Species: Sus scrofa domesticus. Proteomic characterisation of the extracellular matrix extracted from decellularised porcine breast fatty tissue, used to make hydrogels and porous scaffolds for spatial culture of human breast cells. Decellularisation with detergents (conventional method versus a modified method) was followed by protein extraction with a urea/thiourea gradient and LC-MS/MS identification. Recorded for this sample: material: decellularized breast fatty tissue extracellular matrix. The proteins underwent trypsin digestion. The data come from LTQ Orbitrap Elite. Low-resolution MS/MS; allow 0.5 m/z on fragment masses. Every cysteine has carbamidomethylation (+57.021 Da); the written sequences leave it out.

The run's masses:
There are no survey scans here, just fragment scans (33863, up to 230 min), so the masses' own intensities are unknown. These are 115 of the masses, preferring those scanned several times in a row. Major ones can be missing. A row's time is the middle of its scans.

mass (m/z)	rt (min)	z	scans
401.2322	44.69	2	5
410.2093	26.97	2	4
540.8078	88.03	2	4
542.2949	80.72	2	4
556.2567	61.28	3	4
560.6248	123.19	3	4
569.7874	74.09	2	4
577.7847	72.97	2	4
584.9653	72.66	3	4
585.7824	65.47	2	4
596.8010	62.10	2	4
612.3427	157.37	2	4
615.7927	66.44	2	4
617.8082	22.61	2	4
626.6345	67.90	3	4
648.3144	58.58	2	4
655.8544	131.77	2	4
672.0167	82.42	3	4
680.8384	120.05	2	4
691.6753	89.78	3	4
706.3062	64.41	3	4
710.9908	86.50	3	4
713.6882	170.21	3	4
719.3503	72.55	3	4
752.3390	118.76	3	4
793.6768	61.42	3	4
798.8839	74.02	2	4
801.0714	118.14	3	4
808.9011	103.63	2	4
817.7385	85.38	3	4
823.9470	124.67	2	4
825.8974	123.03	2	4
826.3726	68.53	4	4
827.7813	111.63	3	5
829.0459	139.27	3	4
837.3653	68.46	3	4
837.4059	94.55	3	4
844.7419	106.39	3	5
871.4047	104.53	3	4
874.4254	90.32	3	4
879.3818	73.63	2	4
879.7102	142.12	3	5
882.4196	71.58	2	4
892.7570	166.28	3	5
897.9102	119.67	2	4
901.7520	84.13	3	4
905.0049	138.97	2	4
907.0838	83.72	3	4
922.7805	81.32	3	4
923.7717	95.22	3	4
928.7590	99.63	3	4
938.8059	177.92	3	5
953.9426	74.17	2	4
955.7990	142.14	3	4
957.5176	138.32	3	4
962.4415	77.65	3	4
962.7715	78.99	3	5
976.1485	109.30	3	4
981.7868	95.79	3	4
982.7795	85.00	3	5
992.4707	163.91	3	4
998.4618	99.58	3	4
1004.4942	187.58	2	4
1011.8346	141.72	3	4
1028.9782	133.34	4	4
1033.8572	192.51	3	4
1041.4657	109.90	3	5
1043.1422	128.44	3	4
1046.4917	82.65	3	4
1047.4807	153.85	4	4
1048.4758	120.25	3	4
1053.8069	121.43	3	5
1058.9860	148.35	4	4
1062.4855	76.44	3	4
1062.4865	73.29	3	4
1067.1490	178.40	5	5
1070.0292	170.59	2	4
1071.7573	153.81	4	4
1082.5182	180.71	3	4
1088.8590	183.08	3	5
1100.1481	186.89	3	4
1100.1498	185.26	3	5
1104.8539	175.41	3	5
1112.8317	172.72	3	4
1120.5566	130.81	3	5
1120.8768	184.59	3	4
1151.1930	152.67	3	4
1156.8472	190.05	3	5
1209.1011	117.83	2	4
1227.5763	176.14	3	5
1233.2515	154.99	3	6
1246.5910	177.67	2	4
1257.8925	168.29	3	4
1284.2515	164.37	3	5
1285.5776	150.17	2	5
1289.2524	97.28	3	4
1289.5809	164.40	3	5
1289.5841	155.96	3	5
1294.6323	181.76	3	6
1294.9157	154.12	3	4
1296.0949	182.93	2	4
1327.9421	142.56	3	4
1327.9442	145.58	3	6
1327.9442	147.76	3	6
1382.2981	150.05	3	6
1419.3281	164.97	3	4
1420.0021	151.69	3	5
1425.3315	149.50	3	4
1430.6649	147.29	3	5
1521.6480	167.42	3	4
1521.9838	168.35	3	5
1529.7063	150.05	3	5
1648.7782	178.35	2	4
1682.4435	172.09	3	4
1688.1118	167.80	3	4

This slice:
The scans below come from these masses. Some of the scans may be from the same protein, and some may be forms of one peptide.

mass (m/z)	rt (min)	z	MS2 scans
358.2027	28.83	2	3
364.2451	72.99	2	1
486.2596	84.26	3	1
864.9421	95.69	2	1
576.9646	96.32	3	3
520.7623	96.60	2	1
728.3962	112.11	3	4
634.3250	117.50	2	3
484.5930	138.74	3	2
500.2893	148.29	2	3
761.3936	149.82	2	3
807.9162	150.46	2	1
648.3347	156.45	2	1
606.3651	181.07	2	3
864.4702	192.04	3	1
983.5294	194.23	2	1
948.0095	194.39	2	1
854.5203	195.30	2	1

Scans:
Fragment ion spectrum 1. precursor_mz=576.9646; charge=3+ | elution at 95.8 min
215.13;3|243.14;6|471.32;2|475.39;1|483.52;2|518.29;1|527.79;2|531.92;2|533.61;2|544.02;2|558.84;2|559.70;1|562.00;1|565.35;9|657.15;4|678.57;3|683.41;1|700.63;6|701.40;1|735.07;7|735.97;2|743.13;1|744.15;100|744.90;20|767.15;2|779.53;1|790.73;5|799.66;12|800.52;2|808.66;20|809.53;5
First choice: IESSFAEHQTKPEIL
Conf.: 99%
Source protein: Collagen alpha-3(VI) chain (COL6A3, A0A8D1N6W3)
Peak annotations: a2 = 215.13 | b2 = 243.14 | y11^2 = 657.15 | b12^2 = 678.57 | y13^2 = 744.15 | b14^2 or y14-H2O^2 = 799.66 | y14^2 = 808.66

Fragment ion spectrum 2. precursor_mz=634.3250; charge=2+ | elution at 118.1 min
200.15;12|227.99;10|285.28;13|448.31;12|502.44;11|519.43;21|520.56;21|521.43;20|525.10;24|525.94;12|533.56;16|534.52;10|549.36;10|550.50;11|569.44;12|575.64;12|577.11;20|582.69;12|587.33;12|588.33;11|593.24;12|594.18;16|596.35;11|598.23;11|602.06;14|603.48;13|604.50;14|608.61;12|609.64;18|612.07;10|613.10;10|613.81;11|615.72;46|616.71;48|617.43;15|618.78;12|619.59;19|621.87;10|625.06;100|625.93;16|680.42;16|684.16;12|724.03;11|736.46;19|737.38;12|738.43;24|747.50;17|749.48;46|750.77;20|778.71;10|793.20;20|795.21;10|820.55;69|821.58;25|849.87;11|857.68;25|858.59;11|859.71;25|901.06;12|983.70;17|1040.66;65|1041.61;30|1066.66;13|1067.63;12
First choice: NLGYALDFAQR
Conf.: 99%
Source protein: Collagen alpha-3(VI) chain (COL6A3, A0A8D1N6W3)
Peak annotations: b3 = 285.28 | b4 = 448.31 | b5 = 519.43 | y4 = 521.43 | a6 = 604.50 | prec-H2O^2 = 625.06 | b7 = 747.50 | y6 = 749.48 | y7 = 820.55 | y7+i = 821.58 | y8 = 983.70 | y9 = 1040.66 | y9+i = 1041.61

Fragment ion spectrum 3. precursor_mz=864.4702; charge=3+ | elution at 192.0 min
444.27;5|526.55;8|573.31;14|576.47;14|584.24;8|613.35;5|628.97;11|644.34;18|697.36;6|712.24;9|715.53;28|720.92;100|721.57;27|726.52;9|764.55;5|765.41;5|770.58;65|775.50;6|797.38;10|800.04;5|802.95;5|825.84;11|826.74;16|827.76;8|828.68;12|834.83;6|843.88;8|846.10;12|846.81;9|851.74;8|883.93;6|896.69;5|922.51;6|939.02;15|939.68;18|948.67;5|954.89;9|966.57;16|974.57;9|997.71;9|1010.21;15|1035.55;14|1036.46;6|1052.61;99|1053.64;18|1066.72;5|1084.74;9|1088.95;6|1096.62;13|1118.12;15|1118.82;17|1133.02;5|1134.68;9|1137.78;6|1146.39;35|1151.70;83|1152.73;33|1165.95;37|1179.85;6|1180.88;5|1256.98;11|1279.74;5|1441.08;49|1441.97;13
First choice: NADPGELELIVPSPAFILAAESLPK
Conf.: 99%
Source protein: Collagen alpha-3(VI) chain (COL6A3, A0A8D1N6W3)
Peak annotations: y4 = 444.27 | y5 = 573.31 | b6 = 584.24 | y12^2 = 628.97 | y6 = 644.34 | b7 = 697.36 | y14-H2O^2 = 712.24 | y7 = 715.53 | y14^2 = 720.92 | y15^2 = 770.58 | b16^2 = 825.84 | y8 = 828.68 | y17^2 = 883.93 | b9-NH3 = 922.51 | b19^2 = 974.57 | b20^2 = 1010.21 | b10-NH3 = 1035.55 | b10-NH3+i = 1036.46 | b10 = 1052.61 | b10+i = 1053.64 | b22^2 = 1118.12 | b11-NH3 = 1134.68 | y22^2 = 1146.39 | b11 = 1151.70 | b11+i = 1152.73 | b23-H2O^2 = 1165.95 | y12 = 1256.98 | y14 = 1441.08 | y14+i = 1441.97

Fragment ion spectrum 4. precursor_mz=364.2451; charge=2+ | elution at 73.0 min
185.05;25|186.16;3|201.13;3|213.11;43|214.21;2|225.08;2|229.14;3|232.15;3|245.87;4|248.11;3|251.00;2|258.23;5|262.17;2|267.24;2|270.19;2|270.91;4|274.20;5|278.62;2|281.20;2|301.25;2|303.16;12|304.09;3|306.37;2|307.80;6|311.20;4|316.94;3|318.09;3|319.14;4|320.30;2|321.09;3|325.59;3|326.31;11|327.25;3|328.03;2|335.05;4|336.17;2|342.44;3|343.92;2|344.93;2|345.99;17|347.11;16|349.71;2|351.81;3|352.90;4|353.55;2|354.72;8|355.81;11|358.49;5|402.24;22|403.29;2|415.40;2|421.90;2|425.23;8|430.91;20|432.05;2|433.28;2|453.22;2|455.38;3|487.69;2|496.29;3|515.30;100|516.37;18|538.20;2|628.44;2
First choice: VLLVAGR
Conf.: 98%
Source protein: Collagen alpha-3(VI) chain (COL6A3, A0A8D1N6W3)
Peak annotations: a2 = 185.05 | b2 = 213.11 | y2 = 232.15 | y3 = 303.16 | b3 = 326.31 | y4 = 402.24 | y4+i = 403.29 | b4 = 425.23 | b5 = 496.29 | y5 = 515.30 | y5+i = 516.37 | y6 = 628.44

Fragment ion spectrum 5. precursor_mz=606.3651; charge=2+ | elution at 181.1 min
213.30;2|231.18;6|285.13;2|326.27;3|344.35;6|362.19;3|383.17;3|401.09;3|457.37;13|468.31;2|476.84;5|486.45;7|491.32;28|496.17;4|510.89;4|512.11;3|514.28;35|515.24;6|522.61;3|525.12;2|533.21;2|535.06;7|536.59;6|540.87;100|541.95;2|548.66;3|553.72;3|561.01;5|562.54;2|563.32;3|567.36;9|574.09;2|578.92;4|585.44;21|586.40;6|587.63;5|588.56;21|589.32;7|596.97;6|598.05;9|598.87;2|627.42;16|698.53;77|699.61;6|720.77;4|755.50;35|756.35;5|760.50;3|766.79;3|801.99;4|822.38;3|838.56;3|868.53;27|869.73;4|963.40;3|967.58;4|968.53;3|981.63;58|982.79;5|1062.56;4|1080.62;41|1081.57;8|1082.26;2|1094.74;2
First choice: IEDGVLQILVL
Conf.: 99%
Source protein: Collagen alpha-3(VI) chain (COL6A3, A0A8D1N6W3)
Peak annotations: y2-H2O = 213.30 | y2 = 231.18 | y3-H2O = 326.27 | y3 = 344.35 | y4 = 457.37 | b5 = 514.28 | b5+i = 515.24 | y5-H2O = 567.36 | y5 = 585.44 | y5+i = 586.40 | b6 = 627.42 | y6 = 698.53 | y6+i = 699.61 | b7 = 755.50 | b7+i = 756.35 | b8 = 868.53 | b9 = 981.63 | b9+i = 982.79 | b10-H2O = 1062.56 | b10 = 1080.62

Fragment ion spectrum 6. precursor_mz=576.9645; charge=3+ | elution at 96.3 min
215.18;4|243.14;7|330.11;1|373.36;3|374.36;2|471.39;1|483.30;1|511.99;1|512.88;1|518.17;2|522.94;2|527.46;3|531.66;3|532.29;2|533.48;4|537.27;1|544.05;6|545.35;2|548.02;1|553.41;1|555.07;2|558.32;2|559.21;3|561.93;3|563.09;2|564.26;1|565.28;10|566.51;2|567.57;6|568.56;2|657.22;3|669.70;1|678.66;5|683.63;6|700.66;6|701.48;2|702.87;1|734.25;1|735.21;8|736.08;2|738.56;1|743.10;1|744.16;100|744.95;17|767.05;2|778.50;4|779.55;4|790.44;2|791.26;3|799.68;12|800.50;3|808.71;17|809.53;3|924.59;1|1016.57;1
The same precursor as scan 1. Shared peaks include that scan's b2, b12^2, y13^2 and y14^2.
First choice: IESSFAEHQTKPEIL
Conf.: 99%
Source protein: Collagen alpha-3(VI) chain (COL6A3, A0A8D1N6W3)
Peak annotations: a2 = 215.18 | b2 = 243.14 | b12^2 = 678.66 | y13-H2O^2 or y13-NH3^2 = 735.21 | y13^2 = 744.16 | b14-H2O^2 = 790.44 | b14^2 or y14-H2O^2 = 799.68 | y14^2 = 808.71

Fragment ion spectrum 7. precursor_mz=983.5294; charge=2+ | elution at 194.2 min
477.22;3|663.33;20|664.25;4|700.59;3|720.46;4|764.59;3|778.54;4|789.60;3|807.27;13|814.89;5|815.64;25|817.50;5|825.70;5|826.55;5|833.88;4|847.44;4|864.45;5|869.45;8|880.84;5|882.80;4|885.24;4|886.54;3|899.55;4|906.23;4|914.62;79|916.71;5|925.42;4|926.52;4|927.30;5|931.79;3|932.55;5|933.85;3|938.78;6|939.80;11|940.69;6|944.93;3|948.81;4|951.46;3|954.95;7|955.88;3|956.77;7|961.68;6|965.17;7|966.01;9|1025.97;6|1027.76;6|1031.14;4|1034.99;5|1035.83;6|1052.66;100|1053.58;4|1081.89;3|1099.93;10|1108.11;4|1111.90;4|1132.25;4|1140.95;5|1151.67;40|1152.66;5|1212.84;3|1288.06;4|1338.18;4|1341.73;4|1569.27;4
Relative to scan 3, the neutral mass is about 625.34 Da lighter. Shared peaks include that scan's b10 and b11. Shifted by that mass: scan 3's y14 to 815.64 (y8 here).
First choice: NADPGELELIVPSPAFILA
Conf.: 75%
Alternative assignments: something unlisted [25%]
Source protein: Collagen alpha-3(VI) chain (COL6A3, A0A8D1N6W3), if the peptide is right
Peak annotations: y7-H2O = 700.59 | y8 = 815.64 | b8 = 826.55 | y9 = 914.62 | y10 = 1027.76 | b10 = 1052.66 | b10+i = 1053.58 | y11 = 1140.95 | b11 = 1151.67 | b11+i = 1152.66

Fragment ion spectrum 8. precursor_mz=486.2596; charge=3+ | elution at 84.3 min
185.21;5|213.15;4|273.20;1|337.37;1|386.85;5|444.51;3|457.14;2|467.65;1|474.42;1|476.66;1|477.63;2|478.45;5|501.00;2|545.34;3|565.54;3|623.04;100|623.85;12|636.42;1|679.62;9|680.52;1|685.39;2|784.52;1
First choice: VIDELDVKPDGTR
Conf.: 99%
Source protein: Collagen alpha-3(VI) chain (COL6A3, A0A8D1N6W3)
Peak annotations: a2 = 185.21 | b2 = 213.15 | y7^2 = 386.85 | y8^2 = 444.51 | y9^2 = 501.00 | y5 = 545.34 | y10^2 = 565.54 | y11^2 = 623.04 | y12^2 = 679.62 | b6 = 685.39 | b7 = 784.52

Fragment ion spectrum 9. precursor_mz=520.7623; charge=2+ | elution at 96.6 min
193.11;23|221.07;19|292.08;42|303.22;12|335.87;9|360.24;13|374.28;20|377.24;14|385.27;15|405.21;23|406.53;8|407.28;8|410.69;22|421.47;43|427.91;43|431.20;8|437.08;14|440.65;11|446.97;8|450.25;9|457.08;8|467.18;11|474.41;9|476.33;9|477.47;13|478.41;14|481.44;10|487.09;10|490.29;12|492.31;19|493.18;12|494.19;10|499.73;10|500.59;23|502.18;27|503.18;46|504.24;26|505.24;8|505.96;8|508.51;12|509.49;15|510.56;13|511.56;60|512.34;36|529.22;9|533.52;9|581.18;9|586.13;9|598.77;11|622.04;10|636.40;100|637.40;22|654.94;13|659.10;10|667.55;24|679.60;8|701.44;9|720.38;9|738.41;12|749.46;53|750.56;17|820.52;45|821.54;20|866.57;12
Against scan 2, the neutral mass is about 227.13 Da lighter. Shared peaks include scan 2's y6 and y7. Shifted by that mass: scan 2's b4 to 221.07 (b2 here), b5 to 292.08 (b3 here).
First choice: GYALDFAQR
Conf.: 99%
Source protein: Collagen alpha-3(VI) chain (COL6A3, A0A8D1N6W3)
Peak annotations: a2 = 193.11 | b2 = 221.07 | b3 = 292.08 | y2 = 303.22 | y3 = 374.28 | b4 = 405.21 | y8^2 or a5 = 492.31 | prec-H2O^2 = 511.56 | y5 = 636.40 | y5+i = 637.40 | b7-H2O = 720.38 | b7 = 738.41 | y6 = 749.46 | y6+i = 750.56 | y7 = 820.52 | y7+i = 821.54

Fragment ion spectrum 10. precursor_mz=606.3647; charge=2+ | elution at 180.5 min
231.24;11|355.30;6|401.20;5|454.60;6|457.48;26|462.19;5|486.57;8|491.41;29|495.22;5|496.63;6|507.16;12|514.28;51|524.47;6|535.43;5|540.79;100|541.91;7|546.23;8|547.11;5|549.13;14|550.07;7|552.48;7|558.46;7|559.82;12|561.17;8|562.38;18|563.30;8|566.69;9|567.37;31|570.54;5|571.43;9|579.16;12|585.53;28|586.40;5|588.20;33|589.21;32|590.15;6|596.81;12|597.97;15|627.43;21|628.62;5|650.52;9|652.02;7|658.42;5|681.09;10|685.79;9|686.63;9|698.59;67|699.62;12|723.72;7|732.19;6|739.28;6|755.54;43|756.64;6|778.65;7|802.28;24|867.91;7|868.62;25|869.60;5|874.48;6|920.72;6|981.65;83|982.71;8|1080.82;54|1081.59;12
Same precursor as scan 5. Shared peaks include scan 5's b7, b8, b9, b10, y2, y4, y5 and y6.
First choice: IEDGVLQILVL
Conf.: 99%
Source protein: Collagen alpha-3(VI) chain (COL6A3, A0A8D1N6W3)
Peak annotations: y2 = 231.24 | y4 = 457.48 | b5 = 514.28 | y5 = 585.53 | y5+i = 586.40 | b6 = 627.43 | b6+i = 628.62 | y6 = 698.59 | y6+i = 699.62 | b7 = 755.54 | b7+i = 756.64 | b8 = 868.62 | b8+i = 869.60 | b9 = 981.65 | b9+i = 982.71 | b10 = 1080.82

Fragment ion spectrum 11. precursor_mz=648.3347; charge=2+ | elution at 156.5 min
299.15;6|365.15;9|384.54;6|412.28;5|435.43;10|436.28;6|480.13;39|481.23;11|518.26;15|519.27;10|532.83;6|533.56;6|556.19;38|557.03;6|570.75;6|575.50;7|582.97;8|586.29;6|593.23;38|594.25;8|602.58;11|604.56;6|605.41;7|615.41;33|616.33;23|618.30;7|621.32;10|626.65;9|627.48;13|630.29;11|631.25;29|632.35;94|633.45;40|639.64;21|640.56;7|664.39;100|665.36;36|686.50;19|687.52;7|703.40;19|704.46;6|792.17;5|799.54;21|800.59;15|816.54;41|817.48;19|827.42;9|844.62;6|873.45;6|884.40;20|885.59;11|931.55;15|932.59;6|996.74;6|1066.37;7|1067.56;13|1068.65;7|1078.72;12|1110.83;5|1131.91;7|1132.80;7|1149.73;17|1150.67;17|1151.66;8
First choice: ALNLGYALDFAQ
Conf.: 99%
Source protein: Collagen alpha-3(VI) chain (COL6A3, A0A8D1N6W3)
Peak annotations: b3 = 299.15 | y3 = 365.15 | b4 = 412.28 | y4 = 480.13 | y4+i = 481.23 | y5 = 593.23 | y5+i = 594.25 | b6 = 632.35 | b6+i = 633.45 | prec-H2O^2 = 639.64 | y6 = 664.39 | y6+i = 665.36 | b7 = 703.40 | b7+i = 704.46 | b8-NH3 = 799.54 | b8 = 816.54 | b8+i = 817.48 | y7 = 827.42 | y8 = 884.40 | y8+i = 885.59 | b9 = 931.55 | b9+i = 932.59 | b10 = 1078.72 | b11 = 1149.73

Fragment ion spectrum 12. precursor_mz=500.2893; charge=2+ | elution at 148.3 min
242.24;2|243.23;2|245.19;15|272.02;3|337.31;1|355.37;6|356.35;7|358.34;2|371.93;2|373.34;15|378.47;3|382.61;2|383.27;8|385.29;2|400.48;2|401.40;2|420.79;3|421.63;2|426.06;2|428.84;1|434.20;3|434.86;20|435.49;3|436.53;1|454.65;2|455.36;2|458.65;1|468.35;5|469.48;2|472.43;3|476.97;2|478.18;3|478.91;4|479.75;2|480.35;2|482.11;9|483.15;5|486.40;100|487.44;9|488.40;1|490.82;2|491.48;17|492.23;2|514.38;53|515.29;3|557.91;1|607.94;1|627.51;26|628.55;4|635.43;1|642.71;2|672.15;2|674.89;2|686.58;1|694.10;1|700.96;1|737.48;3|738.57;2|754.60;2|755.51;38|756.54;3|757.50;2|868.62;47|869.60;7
Relative to scan 10, the neutral mass is about 212.15 Da lighter. The peaks in common include that scan's b5, b6, b7 and b8. Moved by the same mass: that scan's y4 to 245.19 (y2 here), y5 to 373.34 (y3 here), y6 to 486.40 (y4 here).
First choice: IEDGVLQIL
Conf.: 99%
Source protein: Collagen alpha-3(VI) chain (COL6A3, A0A8D1N6W3)
Peak annotations: y2 = 245.19 | y3-H2O = 355.37 | y3-NH3 = 356.35 | y3 = 373.34 | y4 = 486.40 | y4+i = 487.44 | prec-H2O^2 = 491.48 | b5 = 514.38 | b5+i = 515.29 | b6 = 627.51 | b6+i = 628.55 | b7-H2O = 737.48 | b7 = 755.51 | b7+i = 756.54 | b8 = 868.62

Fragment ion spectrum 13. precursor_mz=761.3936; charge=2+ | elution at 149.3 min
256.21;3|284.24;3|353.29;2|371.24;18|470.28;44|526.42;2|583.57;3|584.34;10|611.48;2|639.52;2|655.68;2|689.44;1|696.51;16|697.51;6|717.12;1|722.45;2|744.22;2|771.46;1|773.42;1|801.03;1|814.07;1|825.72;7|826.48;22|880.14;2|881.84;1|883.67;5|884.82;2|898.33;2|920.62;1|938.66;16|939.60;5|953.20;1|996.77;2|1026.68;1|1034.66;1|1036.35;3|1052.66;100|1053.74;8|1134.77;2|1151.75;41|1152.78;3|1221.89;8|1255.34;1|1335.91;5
Compared with scan 3, the neutral mass is about 1069.62 Da lighter. Recurring here: scan 3's b6, b10 and b11. Moved by the same mass: that scan's y14 to 371.24 (y4 here).
First choice: NADPGELELIVPSPA
Conf.: 99%
Source protein: Collagen alpha-3(VI) chain (COL6A3, A0A8D1N6W3)
Peak annotations: y3-H2O = 256.21 | b3-NH3 = 284.24 | y4-H2O = 353.29 | y4 = 371.24 | y5 = 470.28 | y6 = 583.57 | b6 = 584.34 | y7 = 696.51 | y8 = 825.72 | b8 = 826.48 | y9 = 938.66 | b10 = 1052.66 | b10+i = 1053.74 | b11-NH3 = 1134.77 | b11 = 1151.75 | b11+i = 1152.78 | y12 = 1221.89 | b13 = 1335.91

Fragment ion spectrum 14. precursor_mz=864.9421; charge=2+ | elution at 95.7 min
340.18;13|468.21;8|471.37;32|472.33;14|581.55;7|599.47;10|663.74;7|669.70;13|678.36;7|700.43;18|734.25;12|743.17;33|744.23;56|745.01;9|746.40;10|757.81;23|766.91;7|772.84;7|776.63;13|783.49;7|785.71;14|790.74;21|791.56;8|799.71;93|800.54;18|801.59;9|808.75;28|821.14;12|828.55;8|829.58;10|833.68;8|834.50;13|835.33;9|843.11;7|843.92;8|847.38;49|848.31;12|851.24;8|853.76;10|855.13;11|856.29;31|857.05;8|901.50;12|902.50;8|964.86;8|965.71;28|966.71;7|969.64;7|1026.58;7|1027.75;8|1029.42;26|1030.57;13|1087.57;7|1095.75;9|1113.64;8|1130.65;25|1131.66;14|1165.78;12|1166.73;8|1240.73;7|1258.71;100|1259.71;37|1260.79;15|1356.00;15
First choice: IESSFAEHQTKPEIL
Conf.: 99%
Source protein: Collagen alpha-3(VI) chain (COL6A3, A0A8D1N6W3)
Peak annotations: y4 = 471.37 | y4+i = 472.33 | y5-H2O = 581.55 | y5 = 599.47 | y6 = 700.43 | b13^2 = 743.17 | y13^2 = 744.23 | b7-H2O = 746.40 | b14^2 or y14-H2O^2 = 799.71 | y14^2 = 808.75 | y7 = 828.55 | prec-H2O^2 = 856.29 | b8 = 901.50 | b8+i = 902.50 | y8 = 965.71 | y8+i = 966.71 | b9 = 1029.42 | b9+i = 1030.57 | b10-NH3 = 1113.64 | b10 = 1130.65 | b10+i = 1131.66 | y10 = 1165.78 | y10+i = 1166.73 | b11-H2O = 1240.73 | b11 = 1258.71 | b11+i = 1259.71

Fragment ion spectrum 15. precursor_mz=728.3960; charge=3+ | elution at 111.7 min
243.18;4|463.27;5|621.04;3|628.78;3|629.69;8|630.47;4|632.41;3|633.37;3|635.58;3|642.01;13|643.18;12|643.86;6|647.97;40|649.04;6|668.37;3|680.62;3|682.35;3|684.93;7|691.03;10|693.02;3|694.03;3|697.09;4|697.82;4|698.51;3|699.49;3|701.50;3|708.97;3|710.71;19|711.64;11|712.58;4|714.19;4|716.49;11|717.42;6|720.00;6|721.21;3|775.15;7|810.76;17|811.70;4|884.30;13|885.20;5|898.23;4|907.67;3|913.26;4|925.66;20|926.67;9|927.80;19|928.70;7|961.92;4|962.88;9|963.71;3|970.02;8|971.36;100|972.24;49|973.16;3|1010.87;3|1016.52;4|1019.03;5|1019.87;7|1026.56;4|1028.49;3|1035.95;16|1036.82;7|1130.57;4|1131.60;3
Against scan 1, this peptide measures about 454.29 Da heavier. The peaks in common include scan 1's b2. Shifted by that mass, divided by the ion's charge: that scan's y11^2 to 884.30 (y15^2 here), y13^2 to 971.36 (y17^2 here), y14^2 to 1035.95 (y18^2 here).
First choice: IESSFAEHQTKPEILNLVK
Conf.: 99%
Source protein: Collagen alpha-3(VI) chain (COL6A3, A0A8D1N6W3)
Peak annotations: b2 = 243.18 | b11^2 = 629.69 | y11^2 = 642.01 | y17^3 = 647.97 | y18^3 = 691.03 | y6 = 699.49 | y12^2 = 710.71 | y13^2 = 775.15 | y14^2 = 810.76 | y15^2 = 884.30 | y8 = 925.66 | y8+i = 926.67 | y16^2 = 927.80 | y17^2 = 971.36 | b18^2 = 1019.03 | y18^2 = 1035.95 | b10 = 1130.57 | b10+i = 1131.60

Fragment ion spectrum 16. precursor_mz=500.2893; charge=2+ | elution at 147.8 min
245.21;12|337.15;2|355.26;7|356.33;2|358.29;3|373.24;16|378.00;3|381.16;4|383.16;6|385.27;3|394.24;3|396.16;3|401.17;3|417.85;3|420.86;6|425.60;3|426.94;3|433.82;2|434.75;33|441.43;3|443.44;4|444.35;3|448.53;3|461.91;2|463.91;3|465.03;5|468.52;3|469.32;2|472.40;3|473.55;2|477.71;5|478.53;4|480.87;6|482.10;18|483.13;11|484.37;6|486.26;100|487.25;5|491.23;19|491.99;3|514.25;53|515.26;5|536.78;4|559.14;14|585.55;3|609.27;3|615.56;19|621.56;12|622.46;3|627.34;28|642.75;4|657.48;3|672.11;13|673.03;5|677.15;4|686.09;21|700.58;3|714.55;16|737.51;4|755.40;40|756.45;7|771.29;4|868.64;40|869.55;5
The same precursor as scan 12. Shared peaks include that scan's b5, b6, b7, b8, y2, y3 and y4.
First choice: IEDGVLQIL
Conf.: 99%
Source protein: Collagen alpha-3(VI) chain (COL6A3, A0A8D1N6W3)
Peak annotations: y2 = 245.21 | y3-H2O = 355.26 | y3-H2O+i = 356.33 | b3 = 358.29 | y3 = 373.24 | y4 = 486.26 | y4+i = 487.25 | prec-H2O^2 = 491.23 | b5 = 514.25 | b5+i = 515.26 | b6-H2O = 609.27 | b6 = 627.34 | b7 = 755.40 | b7+i = 756.45 | b8 = 868.64

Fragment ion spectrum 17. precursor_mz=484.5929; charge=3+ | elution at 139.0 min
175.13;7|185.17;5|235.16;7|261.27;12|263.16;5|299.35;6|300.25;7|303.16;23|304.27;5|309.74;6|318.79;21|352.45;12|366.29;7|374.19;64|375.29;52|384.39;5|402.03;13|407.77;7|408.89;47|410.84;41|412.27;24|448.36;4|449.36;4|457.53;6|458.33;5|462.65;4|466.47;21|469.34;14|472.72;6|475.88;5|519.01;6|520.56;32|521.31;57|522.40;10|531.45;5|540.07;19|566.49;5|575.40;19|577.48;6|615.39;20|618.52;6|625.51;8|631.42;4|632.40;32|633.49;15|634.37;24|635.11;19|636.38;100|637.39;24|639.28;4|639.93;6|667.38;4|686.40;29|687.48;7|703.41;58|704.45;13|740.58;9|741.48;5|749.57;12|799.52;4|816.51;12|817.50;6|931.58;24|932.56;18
Against scan 11, this peptide measures about 156.10 Da heavier. Shared peaks include that scan's b4, b6, b7, b8 and b9. Moved by the same mass: scan 11's y3 to 521.31 (y4 here), y4 to 636.38 (y5 here), y5 to 749.57 (y6 here).
First choice: ALNLGYALDFAQR
Conf.: 99%
Source protein: Collagen alpha-3(VI) chain (COL6A3, A0A8D1N6W3)
Peak annotations: y1 = 175.13 | b2 = 185.17 | y4^2 = 261.27 | y2 = 303.16 | y5^2 = 318.79 | b7^2 = 352.45 | y3 = 374.19 | b8^2 = 408.89 | y7^2 = 410.84 | b4 = 412.27 | b9^2 = 466.47 | b5 = 469.34 | y9^2 = 520.56 | y4 = 521.31 | y4+i = 522.40 | b10^2 = 540.07 | b11^2 = 575.40 | y10^2 = 577.48 | b6-NH3 = 615.39 | b6 = 632.40 | b6+i = 633.49 | y11^2 = 634.37 | y5 = 636.38 | y5+i = 637.39 | b7-NH3 = 686.40 | b7-NH3+i = 687.48 | b7 = 703.41 | b7+i = 704.45 | y6 = 749.57 | b8 = 816.51 | b8+i = 817.50 | b9 = 931.58 | b9+i = 932.56

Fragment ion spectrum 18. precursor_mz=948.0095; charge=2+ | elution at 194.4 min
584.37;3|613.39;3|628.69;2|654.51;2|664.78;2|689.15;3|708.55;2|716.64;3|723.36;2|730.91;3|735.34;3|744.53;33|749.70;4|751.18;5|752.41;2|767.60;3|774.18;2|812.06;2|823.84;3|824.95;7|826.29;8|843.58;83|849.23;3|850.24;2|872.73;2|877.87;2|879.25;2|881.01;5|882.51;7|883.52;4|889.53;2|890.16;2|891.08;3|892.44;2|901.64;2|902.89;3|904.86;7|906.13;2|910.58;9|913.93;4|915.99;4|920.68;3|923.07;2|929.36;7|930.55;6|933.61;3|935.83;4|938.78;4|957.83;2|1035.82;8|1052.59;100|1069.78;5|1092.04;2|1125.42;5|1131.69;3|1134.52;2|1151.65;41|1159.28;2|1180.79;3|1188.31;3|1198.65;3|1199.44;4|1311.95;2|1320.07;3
Relative to scan 13, the neutral mass is about 373.23 Da heavier. Recurring here: that scan's b6, b10 and b11. Shifted by that mass: scan 13's y4 to 744.53 (y7 here), y5 to 843.58 (y8 here), y7 to 1069.78 (y10 here), y9 to 1311.95 (y12 here).
First choice: NADPGELELIVPSPAFIL
Conf.: 85%
Alternative assignments: something unlisted [15%]
Source protein: Collagen alpha-3(VI) chain (COL6A3, A0A8D1N6W3)
Peak annotations: b6 = 584.37 | y7 = 744.53 | y8 = 843.58 | b10 = 1052.59 | y10 = 1069.78 | b11 = 1151.65 | y11-H2O = 1180.79 | y12 = 1311.95

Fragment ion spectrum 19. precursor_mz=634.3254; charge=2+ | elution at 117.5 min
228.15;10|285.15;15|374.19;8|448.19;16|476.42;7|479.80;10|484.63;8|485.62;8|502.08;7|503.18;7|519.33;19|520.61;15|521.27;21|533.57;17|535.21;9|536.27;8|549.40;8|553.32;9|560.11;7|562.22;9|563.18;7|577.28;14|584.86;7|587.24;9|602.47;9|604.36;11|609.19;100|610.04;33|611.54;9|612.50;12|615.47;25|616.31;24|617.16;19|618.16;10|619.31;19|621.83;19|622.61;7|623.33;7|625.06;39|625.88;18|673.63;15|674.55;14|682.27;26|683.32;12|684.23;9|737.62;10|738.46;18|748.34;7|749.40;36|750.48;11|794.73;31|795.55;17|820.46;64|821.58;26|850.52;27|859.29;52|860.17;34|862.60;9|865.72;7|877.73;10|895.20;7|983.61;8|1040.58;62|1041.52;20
The same precursor as scan 2. The peaks in common include scan 2's b3, b4, b5, y4, y6, y7, y8 and y9.
First choice: NLGYALDFAQR
Conf.: 99%
Source protein: Collagen alpha-3(VI) chain (COL6A3, A0A8D1N6W3)
Peak annotations: b2 = 228.15 | b3 = 285.15 | y3 = 374.19 | b4 = 448.19 | b5 = 519.33 | y4 = 521.27 | y10^2 = 577.28 | a6 = 604.36 | y5-NH3 = 619.31 | prec-H2O^2 = 625.06 | y6 = 749.40 | y6+i = 750.48 | y7 = 820.46 | y7+i = 821.58 | y8 = 983.61 | y9 = 1040.58 | y9+i = 1041.52

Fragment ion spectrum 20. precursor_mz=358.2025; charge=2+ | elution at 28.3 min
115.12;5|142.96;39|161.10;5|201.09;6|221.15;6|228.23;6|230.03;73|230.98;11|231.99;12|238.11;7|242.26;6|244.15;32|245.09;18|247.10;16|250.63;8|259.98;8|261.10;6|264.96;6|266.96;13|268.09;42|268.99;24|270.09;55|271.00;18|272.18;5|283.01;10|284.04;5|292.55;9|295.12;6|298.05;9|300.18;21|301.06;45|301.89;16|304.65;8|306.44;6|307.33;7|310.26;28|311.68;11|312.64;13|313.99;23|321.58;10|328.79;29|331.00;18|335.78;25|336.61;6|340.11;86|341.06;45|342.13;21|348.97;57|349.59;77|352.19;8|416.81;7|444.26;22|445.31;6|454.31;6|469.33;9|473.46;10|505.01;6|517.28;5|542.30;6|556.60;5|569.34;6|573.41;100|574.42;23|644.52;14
Compared with scan 3, the neutral mass is about 1876.00 Da lighter. The peaks in common include scan 3's y4, y5 and y6.
First choice: AAESLPK
Conf.: 95%
Source protein: Collagen alpha-3(VI) chain (COL6A3, A0A8D1N6W3)
Peak annotations: a2 = 115.12 | b2 = 142.96 | y2 or a3 = 244.15 | prec-H2O^2 = 349.59 | y4 = 444.26 | y4+i = 445.31 | b5-H2O = 454.31 | b6 = 569.34 | y5 = 573.41 | y5+i = 574.42 | y6 = 644.52

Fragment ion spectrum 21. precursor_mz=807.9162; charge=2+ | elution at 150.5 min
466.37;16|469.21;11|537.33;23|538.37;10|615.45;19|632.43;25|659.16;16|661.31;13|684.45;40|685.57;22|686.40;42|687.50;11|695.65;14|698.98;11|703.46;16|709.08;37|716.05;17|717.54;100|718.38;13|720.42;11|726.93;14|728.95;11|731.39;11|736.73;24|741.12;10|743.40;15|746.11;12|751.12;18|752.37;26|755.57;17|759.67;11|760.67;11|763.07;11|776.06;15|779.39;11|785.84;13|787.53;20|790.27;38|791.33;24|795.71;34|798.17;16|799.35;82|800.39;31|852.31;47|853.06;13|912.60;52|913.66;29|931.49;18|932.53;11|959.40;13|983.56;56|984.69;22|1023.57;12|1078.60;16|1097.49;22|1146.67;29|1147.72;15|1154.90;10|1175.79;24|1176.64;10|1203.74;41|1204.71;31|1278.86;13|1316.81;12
Compared with scan 17, this peptide measures about 163.06 Da heavier. The peaks in common include scan 17's b6, b7 and b9. Shifted by that mass, divided by the ion's charge: scan 17's y2 to 466.37 (y3 here), y3 to 537.33 (y4 here), y4 to 684.45 (y5 here), y6 to 912.60 (y7 here), y10^2 to 659.16 (y11^2 here).
First choice: ALNLGYALDFAQRY
Conf.: 99%
Source protein: Collagen alpha-3(VI) chain (COL6A3, A0A8D1N6W3)
Peak annotations: y3 = 466.37 | y4 = 537.33 | y4+i = 538.37 | b6-NH3 = 615.45 | b6 = 632.43 | y11^2 = 659.16 | y5 = 684.45 | y5+i = 685.57 | b7-NH3 = 686.40 | b7-NH3+i = 687.50 | b7 = 703.46 | y12^2 = 716.05 | b13^2 = 717.54 | y7 = 912.60 | y7+i = 913.66 | b9 = 931.49 | b9+i = 932.53 | y8 = 983.56 | y8+i = 984.69 | b10 = 1078.60 | y9 = 1146.67 | y9+i = 1147.72 | y10 = 1203.74 | y10+i = 1204.71 | y11 = 1316.81

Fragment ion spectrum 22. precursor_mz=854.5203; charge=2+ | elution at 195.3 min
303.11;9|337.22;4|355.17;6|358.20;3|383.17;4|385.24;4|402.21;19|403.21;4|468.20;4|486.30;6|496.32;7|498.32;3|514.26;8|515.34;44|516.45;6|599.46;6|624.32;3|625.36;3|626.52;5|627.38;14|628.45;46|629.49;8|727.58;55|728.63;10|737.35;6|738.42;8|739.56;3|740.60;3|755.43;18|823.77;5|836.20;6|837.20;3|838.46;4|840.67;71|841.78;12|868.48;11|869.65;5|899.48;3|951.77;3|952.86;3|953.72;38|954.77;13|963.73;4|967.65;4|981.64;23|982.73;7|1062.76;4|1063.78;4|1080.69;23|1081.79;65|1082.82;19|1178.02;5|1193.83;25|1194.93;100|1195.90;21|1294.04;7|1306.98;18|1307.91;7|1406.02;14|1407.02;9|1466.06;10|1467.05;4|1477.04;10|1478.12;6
Compared with scan 5, the neutral mass is about 496.31 Da heavier. The peaks in common include that scan's b5, b6, b7, b8, b9 and b10. Shifted by that mass: scan 5's y2 to 727.58 (y7 here), y3 to 840.67 (y8 here), y4 to 953.72 (y9 here), y5 to 1081.79 (y10 here), y6 to 1194.93 (y11 here).
First choice: IEDGVLQILVLLVAGR
Conf.: 99%
Source protein: Collagen alpha-3(VI) chain (COL6A3, A0A8D1N6W3)
Peak annotations: y3 = 303.11 | b3 = 358.20 | y4-NH3 = 385.24 | y4 = 402.21 | y4+i = 403.21 | a5 = 486.30 | b5-H2O = 496.32 | y5-NH3 = 498.32 | b5 = 514.26 | y5 = 515.34 | y5+i = 516.45 | a6 = 599.46 | b6 = 627.38 | y6 = 628.45 | y6+i = 629.49 | y7 = 727.58 | y7+i = 728.63 | b7-H2O = 737.35 | b7-NH3 = 738.42 | b7-NH3+i = 739.56 | b7 = 755.43 | y8 = 840.67 | y8+i = 841.78 | b8 = 868.48 | b8+i = 869.65 | y9 = 953.72 | y9+i = 954.77 | b9-H2O = 963.73 | b9 = 981.64 | b9+i = 982.73 | b10-H2O = 1062.76 | b10 = 1080.69 | y10 = 1081.79 | y10+i = 1082.82 | b11 = 1193.83 | y11 = 1194.93 | y11+i = 1195.90 | y12 = 1294.04 | b12 = 1306.98 | b12+i = 1307.91 | b13 = 1406.02 | b13+i = 1407.02 | y14 = 1466.06 | y14+i = 1467.05 | b14 = 1477.04 | b14+i = 1478.12

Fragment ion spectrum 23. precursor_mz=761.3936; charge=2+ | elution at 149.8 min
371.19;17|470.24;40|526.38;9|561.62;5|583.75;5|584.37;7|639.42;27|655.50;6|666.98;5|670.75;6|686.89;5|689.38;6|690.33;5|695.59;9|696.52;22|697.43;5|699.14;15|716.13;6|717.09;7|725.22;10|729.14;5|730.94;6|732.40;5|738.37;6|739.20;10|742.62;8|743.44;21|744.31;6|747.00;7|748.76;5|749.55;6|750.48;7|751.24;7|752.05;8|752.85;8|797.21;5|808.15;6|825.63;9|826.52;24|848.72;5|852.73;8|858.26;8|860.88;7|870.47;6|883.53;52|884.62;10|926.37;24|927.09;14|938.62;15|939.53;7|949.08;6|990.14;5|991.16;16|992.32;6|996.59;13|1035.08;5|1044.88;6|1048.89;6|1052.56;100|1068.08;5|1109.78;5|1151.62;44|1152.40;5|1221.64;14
The same precursor as scan 13. Shared peaks include that scan's b10, b11, y4, y5, y7, y8, y9 and y12.
First choice: NADPGELELIVPSPA
Conf.: 99%
Source protein: Collagen alpha-3(VI) chain (COL6A3, A0A8D1N6W3)
Peak annotations: y4 = 371.19 | y5 = 470.24 | b6 = 584.37 | y7 = 696.52 | y8 = 825.63 | b8 = 826.52 | y9 = 938.62 | b10 = 1052.56 | b11 = 1151.62 | y12 = 1221.64

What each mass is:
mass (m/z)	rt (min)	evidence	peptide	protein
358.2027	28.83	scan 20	AAESLPK	COL6A3
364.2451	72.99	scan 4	VLLVAGR	COL6A3
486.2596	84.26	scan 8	VIDELDVKPDGTR	COL6A3
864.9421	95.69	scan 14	IESSFAEHQTKPEIL	COL6A3
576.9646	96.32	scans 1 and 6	IESSFAEHQTKPEIL	COL6A3
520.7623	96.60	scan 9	GYALDFAQR	COL6A3
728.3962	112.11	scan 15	IESSFAEHQTKPEILNLVK	COL6A3
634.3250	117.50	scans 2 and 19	NLGYALDFAQR	COL6A3
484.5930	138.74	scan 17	ALNLGYALDFAQR	COL6A3
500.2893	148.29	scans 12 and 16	IEDGVLQIL	COL6A3
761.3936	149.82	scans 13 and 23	NADPGELELIVPSPA	COL6A3
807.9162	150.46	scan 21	ALNLGYALDFAQRY	COL6A3
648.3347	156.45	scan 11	ALNLGYALDFAQ	COL6A3
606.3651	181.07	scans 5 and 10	IEDGVLQILVL	COL6A3
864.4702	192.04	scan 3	NADPGELELIVPSPAFILAAESLPK	COL6A3
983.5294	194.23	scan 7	NADPGELELIVPSPAFILA (uncertain)	COL6A3, if the peptide is right
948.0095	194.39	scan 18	NADPGELELIVPSPAFIL	COL6A3
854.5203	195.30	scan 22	IEDGVLQILVLLVAGR	COL6A3

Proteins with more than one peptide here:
- Scans 1, 2, 3, 4, 5, 6, 8, 9, 10, 11, 12, 13, 14, 15, 16, 17, 18, 19, 20, 21, 22 and 23: 16 peptides of Collagen alpha-3(VI) chain (COL6A3, A0A8D1N6W3). These scans cover residues 655-667, 679-697, 706-719, 729-744 and 770-794 of its 2917 residues. Scan 7 may belong here too.